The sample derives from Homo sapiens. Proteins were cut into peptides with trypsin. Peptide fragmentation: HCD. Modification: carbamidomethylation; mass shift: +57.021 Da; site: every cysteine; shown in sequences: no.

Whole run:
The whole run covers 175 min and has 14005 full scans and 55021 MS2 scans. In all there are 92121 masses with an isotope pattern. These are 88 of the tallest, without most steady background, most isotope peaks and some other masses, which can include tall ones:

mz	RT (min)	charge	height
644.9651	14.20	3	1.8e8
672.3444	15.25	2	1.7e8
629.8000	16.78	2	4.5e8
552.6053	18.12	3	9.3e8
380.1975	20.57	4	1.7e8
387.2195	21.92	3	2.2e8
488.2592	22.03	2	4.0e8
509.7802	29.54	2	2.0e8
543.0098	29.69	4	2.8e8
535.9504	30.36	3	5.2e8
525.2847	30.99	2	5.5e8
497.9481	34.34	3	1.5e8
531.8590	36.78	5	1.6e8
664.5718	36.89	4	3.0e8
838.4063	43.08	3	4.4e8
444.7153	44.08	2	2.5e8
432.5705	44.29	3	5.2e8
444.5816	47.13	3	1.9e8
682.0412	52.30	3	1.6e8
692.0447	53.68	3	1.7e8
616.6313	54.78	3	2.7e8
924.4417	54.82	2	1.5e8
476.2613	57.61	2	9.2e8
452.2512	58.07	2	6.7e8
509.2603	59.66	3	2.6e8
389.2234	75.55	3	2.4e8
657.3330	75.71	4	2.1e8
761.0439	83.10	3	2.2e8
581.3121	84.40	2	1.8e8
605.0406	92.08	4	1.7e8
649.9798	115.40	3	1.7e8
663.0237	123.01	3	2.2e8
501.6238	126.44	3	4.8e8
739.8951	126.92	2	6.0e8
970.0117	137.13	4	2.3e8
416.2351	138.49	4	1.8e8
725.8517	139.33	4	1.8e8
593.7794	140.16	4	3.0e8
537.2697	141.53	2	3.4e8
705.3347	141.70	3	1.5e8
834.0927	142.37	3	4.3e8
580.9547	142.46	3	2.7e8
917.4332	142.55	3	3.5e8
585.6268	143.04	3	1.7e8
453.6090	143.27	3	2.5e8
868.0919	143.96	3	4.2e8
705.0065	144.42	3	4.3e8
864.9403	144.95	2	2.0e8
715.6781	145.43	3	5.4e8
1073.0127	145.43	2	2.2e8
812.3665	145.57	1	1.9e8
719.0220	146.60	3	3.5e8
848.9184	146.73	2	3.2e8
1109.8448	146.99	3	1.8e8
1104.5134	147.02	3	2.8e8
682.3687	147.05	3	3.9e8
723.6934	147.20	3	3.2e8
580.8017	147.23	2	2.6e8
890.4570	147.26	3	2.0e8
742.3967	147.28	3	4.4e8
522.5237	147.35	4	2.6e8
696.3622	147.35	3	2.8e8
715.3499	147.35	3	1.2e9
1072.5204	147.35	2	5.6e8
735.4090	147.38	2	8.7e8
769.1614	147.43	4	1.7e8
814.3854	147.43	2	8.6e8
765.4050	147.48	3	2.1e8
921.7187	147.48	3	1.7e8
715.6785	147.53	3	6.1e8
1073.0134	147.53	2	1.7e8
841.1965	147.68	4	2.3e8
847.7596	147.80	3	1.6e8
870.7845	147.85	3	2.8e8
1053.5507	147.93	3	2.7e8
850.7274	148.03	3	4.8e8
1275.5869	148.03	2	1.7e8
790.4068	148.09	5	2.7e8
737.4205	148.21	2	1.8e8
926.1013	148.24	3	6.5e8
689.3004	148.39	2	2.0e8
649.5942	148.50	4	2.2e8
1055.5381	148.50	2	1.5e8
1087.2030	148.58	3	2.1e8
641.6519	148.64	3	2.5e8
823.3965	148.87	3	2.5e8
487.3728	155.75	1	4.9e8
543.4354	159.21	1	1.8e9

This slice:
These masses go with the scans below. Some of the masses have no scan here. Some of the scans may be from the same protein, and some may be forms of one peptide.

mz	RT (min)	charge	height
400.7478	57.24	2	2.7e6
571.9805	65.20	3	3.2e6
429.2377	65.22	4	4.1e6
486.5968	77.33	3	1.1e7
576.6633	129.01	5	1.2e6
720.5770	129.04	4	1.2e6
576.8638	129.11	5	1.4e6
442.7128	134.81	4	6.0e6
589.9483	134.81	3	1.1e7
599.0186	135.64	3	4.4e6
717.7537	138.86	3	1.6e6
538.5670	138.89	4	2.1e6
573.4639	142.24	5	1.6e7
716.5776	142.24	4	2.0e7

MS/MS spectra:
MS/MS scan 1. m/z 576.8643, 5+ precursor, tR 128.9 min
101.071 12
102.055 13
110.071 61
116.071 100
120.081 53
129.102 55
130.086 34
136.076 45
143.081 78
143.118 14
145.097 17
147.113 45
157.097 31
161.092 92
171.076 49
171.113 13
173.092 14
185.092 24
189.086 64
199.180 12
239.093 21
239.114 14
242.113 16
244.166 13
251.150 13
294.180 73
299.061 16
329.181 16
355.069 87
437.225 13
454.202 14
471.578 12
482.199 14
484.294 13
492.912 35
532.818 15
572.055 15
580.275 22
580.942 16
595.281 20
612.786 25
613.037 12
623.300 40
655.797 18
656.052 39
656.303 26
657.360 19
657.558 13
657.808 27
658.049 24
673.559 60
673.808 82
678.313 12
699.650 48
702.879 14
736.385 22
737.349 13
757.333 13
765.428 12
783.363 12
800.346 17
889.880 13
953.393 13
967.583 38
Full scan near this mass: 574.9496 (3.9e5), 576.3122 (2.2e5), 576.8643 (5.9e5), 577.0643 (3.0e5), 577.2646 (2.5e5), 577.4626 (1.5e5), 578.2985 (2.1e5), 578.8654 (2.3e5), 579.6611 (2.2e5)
Best candidate: STAGDTHLGGEDFDNRM(ox)VSHLAEEFK isolated at M+1
Match probability: 0.90
Source protein: Heat shock-related 70 kDa protein 2 (HSPA2, P54652)
Assignments: 102.055 immonium E; 110.071 immonium H; 120.081 immonium F; 129.102 y1-H2O; 130.086 y1-NH3; 147.113 y1; 161.092 a2; 171.076 b2-H2O; 189.086 b2; 242.113 b3-H2O; 294.180 y2; 437.225 y7++; 492.912 y12+++; 580.275 y14+++; 595.281 y10-NH3++; 623.300 y5; 699.650 y18+++; 736.385 y6; 737.349 y19+++; 783.363 b8

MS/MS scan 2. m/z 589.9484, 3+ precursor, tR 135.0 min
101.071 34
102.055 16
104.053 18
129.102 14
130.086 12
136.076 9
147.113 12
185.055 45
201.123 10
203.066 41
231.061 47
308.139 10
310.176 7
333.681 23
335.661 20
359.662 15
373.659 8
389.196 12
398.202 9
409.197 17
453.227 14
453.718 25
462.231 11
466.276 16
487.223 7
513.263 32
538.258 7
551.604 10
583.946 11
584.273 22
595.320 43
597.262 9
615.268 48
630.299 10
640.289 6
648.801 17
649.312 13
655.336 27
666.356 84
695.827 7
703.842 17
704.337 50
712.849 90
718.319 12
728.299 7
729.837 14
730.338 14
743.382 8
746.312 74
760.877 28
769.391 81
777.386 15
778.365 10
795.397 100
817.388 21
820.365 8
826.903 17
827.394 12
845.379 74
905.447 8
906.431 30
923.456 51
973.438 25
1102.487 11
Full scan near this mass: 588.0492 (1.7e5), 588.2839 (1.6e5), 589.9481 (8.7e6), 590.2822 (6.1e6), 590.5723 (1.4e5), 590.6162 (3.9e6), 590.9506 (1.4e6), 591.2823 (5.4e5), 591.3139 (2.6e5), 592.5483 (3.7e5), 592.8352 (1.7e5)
Best candidate: DDIDRMVQEAERYK
Match probability: 0.99
Source protein: Heat shock-related 70 kDa protein 2 (HSPA2, P54652)
Assignments: 101.071 immonium Q; 102.055 immonium E; 104.053 immonium M; 129.102 y1-H2O; 130.086 y1-NH3; 136.076 immonium Y; 147.113 y1; 203.066 a2; 231.061 b2; 308.139 b5++; 310.176 y2; 333.681 y5++; 373.659 b6++; 389.196 y6-H2O++; 398.202 y6++; 453.227 y7-H2O++; 453.718 y7-NH3++; 462.231 y7++; 466.276 y3; 487.223 b8++; 513.263 y12+++; 551.604 y13+++; 583.946 parent-H2O+++; 584.273 parent-NH3+++; 595.320 y4; 597.262 b5-H2O; 615.268 b5; 655.336 y10++; 666.356 y5; 703.842 y11-H2O++; 704.337 y11-NH3++; 712.849 y11++; 718.319 a6; 728.299 b6-H2O; 729.837 b12++; 730.338 b12++ isotope; 746.312 b6; 760.877 y12-NH3++; 769.391 y12++; 777.386 y6-H2O; 778.365 y6-NH3; 795.397 y6; 817.388 a7; 826.903 y13++; 845.379 b7; 905.447 y7-H2O; 906.431 y7-NH3; 923.456 y7; 973.438 b8; 1102.487 b9

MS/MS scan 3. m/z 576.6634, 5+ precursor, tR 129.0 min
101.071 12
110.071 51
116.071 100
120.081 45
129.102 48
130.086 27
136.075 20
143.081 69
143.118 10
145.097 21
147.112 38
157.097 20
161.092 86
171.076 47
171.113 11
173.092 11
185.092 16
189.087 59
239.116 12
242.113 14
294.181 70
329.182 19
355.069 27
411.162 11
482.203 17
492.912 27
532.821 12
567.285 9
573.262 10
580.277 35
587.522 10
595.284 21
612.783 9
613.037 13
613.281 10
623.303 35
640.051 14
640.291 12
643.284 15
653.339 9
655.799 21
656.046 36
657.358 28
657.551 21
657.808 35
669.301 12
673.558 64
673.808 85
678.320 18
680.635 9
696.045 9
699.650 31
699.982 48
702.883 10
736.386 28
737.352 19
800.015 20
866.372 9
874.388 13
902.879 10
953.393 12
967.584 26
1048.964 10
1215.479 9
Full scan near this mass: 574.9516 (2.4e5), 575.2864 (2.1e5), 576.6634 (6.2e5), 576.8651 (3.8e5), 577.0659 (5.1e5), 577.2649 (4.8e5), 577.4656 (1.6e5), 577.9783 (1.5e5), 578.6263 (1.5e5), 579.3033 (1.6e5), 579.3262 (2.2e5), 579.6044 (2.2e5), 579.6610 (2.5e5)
Best candidate: STAGDTHLGGEDFDNRM(ox)VSHLAEEFK
Match probability: 0.90
Source protein: Heat shock-related 70 kDa protein 2 (HSPA2, P54652)
Assignments: 110.071 immonium H; 120.081 immonium F; 129.102 y1-H2O; 130.086 y1-NH3; 147.112 y1; 161.092 a2; 171.076 b2-H2O; 189.087 b2; 242.113 b3-H2O; 294.181 y2; 411.162 int GDTH; 492.912 y12+++; 573.262 parent-NH3^5; 580.277 y14+++; 595.284 y10-NH3++; 623.303 y5; 680.635 y17+++; 699.650 y18+++; 699.982 y18+++ isotope; 736.386 y6; 1048.964 y18++

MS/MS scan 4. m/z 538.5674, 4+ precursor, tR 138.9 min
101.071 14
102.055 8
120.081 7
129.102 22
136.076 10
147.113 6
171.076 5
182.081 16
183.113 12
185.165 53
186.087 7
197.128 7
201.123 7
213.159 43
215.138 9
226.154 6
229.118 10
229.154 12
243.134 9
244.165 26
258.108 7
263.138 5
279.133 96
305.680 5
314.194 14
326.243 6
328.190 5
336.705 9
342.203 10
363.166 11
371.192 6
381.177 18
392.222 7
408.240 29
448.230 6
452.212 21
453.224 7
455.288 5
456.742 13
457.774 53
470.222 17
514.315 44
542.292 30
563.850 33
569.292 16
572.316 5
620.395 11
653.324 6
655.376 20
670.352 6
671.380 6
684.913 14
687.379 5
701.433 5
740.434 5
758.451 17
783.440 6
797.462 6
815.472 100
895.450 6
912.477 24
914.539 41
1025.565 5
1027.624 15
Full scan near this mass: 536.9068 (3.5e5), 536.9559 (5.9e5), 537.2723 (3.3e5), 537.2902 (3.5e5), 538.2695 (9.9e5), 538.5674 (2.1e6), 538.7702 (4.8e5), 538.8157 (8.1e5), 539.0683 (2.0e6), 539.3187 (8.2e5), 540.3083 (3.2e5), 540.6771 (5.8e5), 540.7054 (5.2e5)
Best candidate: LDKGQIQEIVLVGGSTRIPK
Match probability: 0.99
Source protein: Heat shock-related 70 kDa protein 2 (HSPA2, P54652)
Assignments: 101.071 immonium Q; 102.055 immonium E; 129.102 y1-H2O; 147.113 y1; 185.165 int IV-CO; 186.087 int GQ; 201.123 a2; 213.159 int IV; 215.138 int EI-CO; 226.154 y2-H2O; 229.118 b2; 243.134 int EI; 244.165 y2; 258.108 int QE; 263.138 b5-NH3++; 326.243 int IVL; 328.190 b6++; 342.203 int EIV; 371.192 int IQE; 392.222 b7++; 408.240 y8++; 448.230 b8-NH3++; 455.288 int EIVL; 456.742 b8++; 457.774 y9++; 514.315 y10++; 542.292 b5; 563.850 y11++; 620.395 y12++; 655.376 b6; 684.913 y13++; 701.433 y6; 740.434 y7-H2O; 758.451 y7; 783.440 b7; 797.462 y8-H2O; 815.472 y8; 895.450 b8-NH3; 912.477 b8; 914.539 y9; 1025.565 b9; 1027.624 y10

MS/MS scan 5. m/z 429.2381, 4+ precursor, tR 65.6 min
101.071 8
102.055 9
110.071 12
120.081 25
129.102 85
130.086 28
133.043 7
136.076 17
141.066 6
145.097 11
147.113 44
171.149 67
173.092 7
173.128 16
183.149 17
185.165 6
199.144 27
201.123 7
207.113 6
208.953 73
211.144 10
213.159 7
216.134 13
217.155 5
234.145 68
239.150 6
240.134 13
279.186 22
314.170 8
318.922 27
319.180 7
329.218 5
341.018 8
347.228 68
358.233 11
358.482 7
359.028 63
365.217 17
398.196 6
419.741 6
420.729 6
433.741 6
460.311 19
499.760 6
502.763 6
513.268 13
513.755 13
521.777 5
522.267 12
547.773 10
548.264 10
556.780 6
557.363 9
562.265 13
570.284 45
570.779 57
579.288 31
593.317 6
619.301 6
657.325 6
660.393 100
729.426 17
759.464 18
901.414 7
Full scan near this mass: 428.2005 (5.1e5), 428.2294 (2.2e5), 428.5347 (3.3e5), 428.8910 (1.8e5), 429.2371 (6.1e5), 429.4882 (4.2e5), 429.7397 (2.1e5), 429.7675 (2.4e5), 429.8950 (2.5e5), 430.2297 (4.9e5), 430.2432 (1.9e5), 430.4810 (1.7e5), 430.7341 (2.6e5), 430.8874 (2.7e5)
Best candidate: QKELERVCNPIISK
Match probability: 0.90
Source protein: Heat shock-related 70 kDa protein 2 (HSPA2, P54652)
Assignments: 101.071 a1; 102.055 immonium E; 120.081 b2-H2O++; 129.102 y1-H2O; 130.086 y1-NH3; 133.043 immonium C(cam); 147.113 y1; 216.134 y2-H2O; 234.145 y2; 239.150 b2-H2O; 240.134 b2-NH3; 279.186 y5++; 329.218 y3-H2O; 347.228 y3; 433.741 b7-NH3++; 460.311 y4; 513.755 b8-NH3++; 522.267 b8++; 557.363 y5; 570.284 b9-H2O++; 570.779 b9-NH3++; 579.288 b9++; 619.301 b10-NH3++

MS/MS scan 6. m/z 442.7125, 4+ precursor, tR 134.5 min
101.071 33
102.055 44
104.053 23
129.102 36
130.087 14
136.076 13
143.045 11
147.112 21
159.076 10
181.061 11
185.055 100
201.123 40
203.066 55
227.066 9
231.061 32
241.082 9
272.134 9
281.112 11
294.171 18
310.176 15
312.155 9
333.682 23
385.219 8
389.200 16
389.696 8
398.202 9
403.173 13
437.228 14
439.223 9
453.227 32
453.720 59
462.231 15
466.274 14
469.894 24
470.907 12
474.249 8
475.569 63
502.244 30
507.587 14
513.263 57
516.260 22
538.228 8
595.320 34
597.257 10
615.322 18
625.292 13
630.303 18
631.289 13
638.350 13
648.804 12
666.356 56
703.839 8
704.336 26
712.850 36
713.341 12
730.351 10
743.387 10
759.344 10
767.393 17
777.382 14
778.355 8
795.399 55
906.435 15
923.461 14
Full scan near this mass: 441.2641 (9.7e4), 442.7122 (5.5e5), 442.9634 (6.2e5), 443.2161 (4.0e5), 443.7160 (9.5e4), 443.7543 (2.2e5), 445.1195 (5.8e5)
The same neutral mass as scan 2, at another charge and at about the same time. Shared peaks include that scan's y5, y5++, y6, y6++, y7, y7++, y11++ and y12+++.
Best candidate: DDIDRMVQEAERYK
Match probability: 0.99
Source protein: Heat shock-related 70 kDa protein 2 (HSPA2, P54652)
Assignments: 101.071 immonium Q; 102.055 immonium E; 104.053 immonium M; 129.102 y1-H2O; 130.087 y1-NH3; 136.076 immonium Y; 147.112 y1; 203.066 a2; 231.061 b2; 272.134 int DR; 310.176 y2; 333.682 y5++; 385.219 int IDR; 389.200 y6-H2O++; 398.202 y6++; 403.173 int DRM; 437.228 y10+++; 453.227 y7-H2O++; 453.720 y7-NH3++; 462.231 y7++; 466.274 y3; 475.569 y11+++; 502.244 int DRMV; 513.263 y12+++; 516.260 int IDRM; 595.320 y4; 597.257 b5-H2O; 666.356 y5; 703.839 y11-H2O++; 704.336 y11-NH3++; 712.850 y11++; 777.382 y6-H2O; 795.399 y6; 906.435 y7-NH3; 923.461 y7

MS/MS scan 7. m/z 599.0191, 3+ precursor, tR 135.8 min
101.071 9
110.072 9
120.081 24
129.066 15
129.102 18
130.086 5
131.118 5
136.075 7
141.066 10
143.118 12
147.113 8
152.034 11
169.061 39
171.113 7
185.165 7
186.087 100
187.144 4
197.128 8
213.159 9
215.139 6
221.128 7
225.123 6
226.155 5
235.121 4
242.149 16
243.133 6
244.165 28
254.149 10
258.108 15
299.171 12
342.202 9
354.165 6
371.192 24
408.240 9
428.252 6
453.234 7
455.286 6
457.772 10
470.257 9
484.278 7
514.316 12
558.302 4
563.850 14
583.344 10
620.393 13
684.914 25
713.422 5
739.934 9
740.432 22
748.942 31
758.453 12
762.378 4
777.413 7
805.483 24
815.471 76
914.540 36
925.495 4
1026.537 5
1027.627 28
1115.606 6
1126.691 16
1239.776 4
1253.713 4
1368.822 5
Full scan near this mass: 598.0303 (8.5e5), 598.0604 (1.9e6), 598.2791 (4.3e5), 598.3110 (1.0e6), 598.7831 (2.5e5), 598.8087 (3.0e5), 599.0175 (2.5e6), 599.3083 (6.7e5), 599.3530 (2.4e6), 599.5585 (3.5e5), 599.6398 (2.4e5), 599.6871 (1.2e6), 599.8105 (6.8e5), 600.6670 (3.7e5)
Against scan 4, this peptide measures about 356.21 Da lighter. The peaks in common include that scan's y8++, y9, y9++, y10, y10++, y11++, y12++ and y13++. Shifted by that mass: scan 4's b5 to 186.087 (b2 here), b6 to 299.171 (b3 here).
Best candidate: GQIQEIVLVGGSTRIPK
Match probability: 0.99
Source protein: Heat shock-related 70 kDa protein 2 (HSPA2, P54652)
Assignments: 101.071 immonium Q; 129.102 y1-H2O; 130.086 y1-NH3; 147.113 y1; 169.061 b2-NH3; 185.165 int IV-CO; 186.087 b2; 213.159 int IV; 215.139 int EI-CO; 225.123 int EI-H2O; 226.155 y2-H2O; 242.149 int QI; 243.133 int EI; 244.165 y2; 258.108 int QE; 299.171 b3; 342.202 int EIV; 371.192 int IQE; 408.240 y8++; 455.286 int EIVL; 457.772 y9++; 470.257 int QEIV; 484.278 int IQEI; 514.316 y10++; 563.850 y11++; 620.393 y12++; 684.914 y13++; 739.934 y14-H2O++; 748.942 y14++; 758.453 y7; 805.483 y15++; 815.471 y8; 914.540 y9; 1027.627 y10; 1126.691 y11; 1239.776 y12; 1368.822 y13

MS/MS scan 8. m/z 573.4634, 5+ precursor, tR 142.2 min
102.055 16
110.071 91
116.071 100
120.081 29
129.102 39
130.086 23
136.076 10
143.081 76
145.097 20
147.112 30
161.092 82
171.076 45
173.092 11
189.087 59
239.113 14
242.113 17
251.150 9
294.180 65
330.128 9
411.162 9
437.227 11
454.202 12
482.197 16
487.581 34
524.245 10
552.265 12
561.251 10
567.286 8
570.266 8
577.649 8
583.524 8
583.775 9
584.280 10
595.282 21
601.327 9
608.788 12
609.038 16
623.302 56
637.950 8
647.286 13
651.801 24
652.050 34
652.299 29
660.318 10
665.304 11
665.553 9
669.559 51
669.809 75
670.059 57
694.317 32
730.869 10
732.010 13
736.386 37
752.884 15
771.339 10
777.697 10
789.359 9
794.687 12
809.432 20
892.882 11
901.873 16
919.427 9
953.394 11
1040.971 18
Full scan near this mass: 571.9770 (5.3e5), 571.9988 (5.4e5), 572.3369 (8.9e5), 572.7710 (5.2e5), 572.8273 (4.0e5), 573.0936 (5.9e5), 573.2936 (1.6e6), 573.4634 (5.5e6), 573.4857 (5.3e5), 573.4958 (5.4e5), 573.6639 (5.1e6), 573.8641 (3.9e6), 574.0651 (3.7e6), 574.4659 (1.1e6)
Against scan 3, this peptide measures about 16.00 Da lighter. Shared peaks include that scan's b2, y1, y2, y5 and y6. Shifted by that mass, divided by the ion's charge: scan 3's y12+++ to 487.581, y18++ to 1040.971, y18+++ to 694.317.
Best candidate: STAGDTHLGGEDFDNRMVSHLAEEFK
Match probability: 0.90
Source protein: Heat shock-related 70 kDa protein 2 (HSPA2, P54652)
Assignments: 102.055 immonium E; 110.071 immonium H; 120.081 immonium F; 129.102 y1-H2O; 130.086 y1-NH3; 145.097 int TA-CO; 147.112 y1; 161.092 a2; 171.076 b2-H2O; 173.092 int TA; 189.087 b2; 239.113 int TH; 242.113 b3-H2O; 251.150 int HL; 294.180 y2; 330.128 int AEE; 411.162 int GDTH; 437.227 y7++; 487.581 y12+++; 552.265 y4; 623.302 y5; 694.317 y18+++; 730.869 y12++; 732.010 y19+++; 736.386 y6; 777.697 y20+++; 919.427 y15++; 1040.971 y18++

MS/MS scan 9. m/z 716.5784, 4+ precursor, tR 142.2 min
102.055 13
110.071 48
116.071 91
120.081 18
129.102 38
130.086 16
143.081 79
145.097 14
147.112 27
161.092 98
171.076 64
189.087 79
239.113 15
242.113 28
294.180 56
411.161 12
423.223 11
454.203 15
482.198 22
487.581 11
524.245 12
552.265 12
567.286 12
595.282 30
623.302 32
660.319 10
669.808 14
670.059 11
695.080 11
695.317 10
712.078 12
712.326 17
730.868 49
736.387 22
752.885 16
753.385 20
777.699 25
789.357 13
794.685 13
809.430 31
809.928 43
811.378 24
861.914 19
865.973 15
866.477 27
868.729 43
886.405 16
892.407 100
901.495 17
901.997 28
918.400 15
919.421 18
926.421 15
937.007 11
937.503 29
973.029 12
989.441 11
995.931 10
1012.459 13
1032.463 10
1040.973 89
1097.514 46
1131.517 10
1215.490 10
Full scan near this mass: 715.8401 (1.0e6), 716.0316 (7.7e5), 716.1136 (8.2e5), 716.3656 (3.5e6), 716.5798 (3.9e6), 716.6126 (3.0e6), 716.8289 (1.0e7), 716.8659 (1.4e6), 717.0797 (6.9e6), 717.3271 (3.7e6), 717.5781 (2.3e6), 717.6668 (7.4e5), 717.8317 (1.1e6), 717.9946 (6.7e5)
Same neutral mass as scan 8, in a different charge state and at about the same time. The peaks in common include that scan's y4, y5, y6, y12++, y12+++, y15++, y18++ and y20+++.
Best candidate: STAGDTHLGGEDFDNRMVSHLAEEFK
Match probability: 0.99
Source protein: Heat shock-related 70 kDa protein 2 (HSPA2, P54652)
Assignments: 102.055 immonium E; 110.071 immonium H; 120.081 immonium F; 129.102 y1-H2O; 130.086 y1-NH3; 147.112 y1; 161.092 a2; 171.076 b2-H2O; 189.087 b2; 239.113 int TH; 242.113 b3-H2O; 294.180 y2; 411.161 int GDTH; 423.223 y3; 487.581 y12+++; 552.265 y4; 623.302 y5; 712.078 parent-H2O++++; 712.326 parent-NH3++++; 730.868 y12++; 736.387 y6; 777.699 y20+++; 811.378 y21+++; 861.914 y14++; 868.729 y23+++; 892.407 y24+++; 919.421 y15++; 995.931 b19++; 1012.459 y17++; 1032.463 y18-NH3++; 1040.973 y18++; 1097.514 y19++

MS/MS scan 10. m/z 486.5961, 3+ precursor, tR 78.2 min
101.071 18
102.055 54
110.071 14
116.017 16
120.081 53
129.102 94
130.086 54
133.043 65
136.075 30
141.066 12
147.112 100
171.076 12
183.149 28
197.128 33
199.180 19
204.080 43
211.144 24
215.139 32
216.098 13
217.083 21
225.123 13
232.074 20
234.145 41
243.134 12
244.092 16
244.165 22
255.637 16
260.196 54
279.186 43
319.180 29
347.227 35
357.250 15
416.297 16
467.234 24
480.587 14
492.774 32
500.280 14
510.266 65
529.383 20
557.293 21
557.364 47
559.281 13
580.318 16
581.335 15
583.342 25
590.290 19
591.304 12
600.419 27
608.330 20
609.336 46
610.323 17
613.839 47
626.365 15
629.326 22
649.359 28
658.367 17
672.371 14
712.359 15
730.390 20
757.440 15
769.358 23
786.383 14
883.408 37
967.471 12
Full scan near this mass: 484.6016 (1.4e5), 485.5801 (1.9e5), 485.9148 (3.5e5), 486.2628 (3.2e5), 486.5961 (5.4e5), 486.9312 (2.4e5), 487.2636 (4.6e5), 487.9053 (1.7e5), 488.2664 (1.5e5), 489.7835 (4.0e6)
Compared with scan 5, this peptide measures about 256.16 Da lighter. The peaks in common include scan 5's y1, y2, y3, y5 and y5++.
Best candidate: ELERVCNPIISK
Match probability: 0.90
Source protein: Heat shock-related 70 kDa protein 2 (HSPA2, P54652)
Assignments: 102.055 a1; 129.102 y1-H2O; 130.086 y1-NH3; 133.043 immonium C(cam); 147.112 y1; 215.139 a2; 225.123 b2-H2O; 234.145 y2; 243.134 b2; 255.637 b4-H2O++; 279.186 y5++; 347.227 y3; 510.266 b4-H2O; 557.364 y5; 608.330 y10++; 609.336 b5-H2O; 610.323 b5-NH3; 769.358 b6-H2O; 883.408 b7-H2O

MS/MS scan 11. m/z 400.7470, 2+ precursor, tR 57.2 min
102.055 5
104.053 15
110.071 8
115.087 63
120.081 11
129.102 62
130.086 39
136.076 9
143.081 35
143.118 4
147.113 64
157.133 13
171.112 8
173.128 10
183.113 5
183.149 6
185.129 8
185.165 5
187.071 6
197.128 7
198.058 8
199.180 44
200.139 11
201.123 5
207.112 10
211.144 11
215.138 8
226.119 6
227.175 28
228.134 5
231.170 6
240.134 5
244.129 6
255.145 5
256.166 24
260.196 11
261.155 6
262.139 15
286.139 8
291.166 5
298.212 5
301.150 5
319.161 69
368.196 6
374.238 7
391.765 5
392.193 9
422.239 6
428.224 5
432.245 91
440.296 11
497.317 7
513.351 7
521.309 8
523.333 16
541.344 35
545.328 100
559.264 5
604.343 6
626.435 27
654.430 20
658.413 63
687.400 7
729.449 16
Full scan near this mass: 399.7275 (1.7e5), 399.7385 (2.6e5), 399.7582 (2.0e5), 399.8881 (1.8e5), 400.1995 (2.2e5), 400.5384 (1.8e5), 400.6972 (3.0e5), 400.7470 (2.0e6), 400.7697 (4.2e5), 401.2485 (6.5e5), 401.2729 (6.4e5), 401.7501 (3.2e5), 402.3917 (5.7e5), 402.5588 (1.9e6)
Best candidate: AAILIGDK
Match probability: 0.99
Source protein: Heat shock-related 70 kDa protein 2 (HSPA2, P54652)
Assignments: 115.087 a2; 129.102 y1-H2O; 130.086 y1-NH3; 143.081 b2; 143.118 int IG-CO; 147.113 y1; 157.133 int AI-CO; 171.112 int IG; 185.129 int AI; 199.180 int IL-CO; 227.175 int IL; 244.129 y2-H2O; 256.166 b3; 262.139 y2; 286.139 int IGD; 298.212 int AIL; 301.150 y3-H2O; 319.161 y3; 432.245 y4; 545.328 y5; 658.413 y6; 729.449 y7

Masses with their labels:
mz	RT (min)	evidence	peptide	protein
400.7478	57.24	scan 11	AAILIGDK	HSPA2
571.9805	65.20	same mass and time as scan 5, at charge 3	QKELERVCNPIISK	HSPA2
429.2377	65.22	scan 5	QKELERVCNPIISK	HSPA2
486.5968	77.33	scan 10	ELERVCNPIISK	HSPA2
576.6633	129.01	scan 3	STAGDTHLGGEDFDNRM(ox)VSHLAEEFK	HSPA2
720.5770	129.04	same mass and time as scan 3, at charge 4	STAGDTHLGGEDFDNRM(ox)VSHLAEEFK	HSPA2
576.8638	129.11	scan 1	STAGDTHLGGEDFDNRM(ox)VSHLAEEFK isolated at M+1	HSPA2
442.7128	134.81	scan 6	DDIDRMVQEAERYK	HSPA2
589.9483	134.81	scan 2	DDIDRMVQEAERYK	HSPA2
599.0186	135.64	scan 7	GQIQEIVLVGGSTRIPK	HSPA2
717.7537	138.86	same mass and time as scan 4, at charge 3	LDKGQIQEIVLVGGSTRIPK	HSPA2
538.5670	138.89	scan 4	LDKGQIQEIVLVGGSTRIPK	HSPA2
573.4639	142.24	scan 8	STAGDTHLGGEDFDNRMVSHLAEEFK	HSPA2
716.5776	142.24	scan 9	STAGDTHLGGEDFDNRMVSHLAEEFK	HSPA2

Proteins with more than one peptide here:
- Scans 1, 2, 3, 4, 5, 6, 7, 8, 9, 10 and 11: 7 peptides of Heat shock-related 70 kDa protein 2 (HSPA2, P54652). These scans cover residues 224-249, 329-348, 380-387, 516-529 and 599-612 of its 639 residues.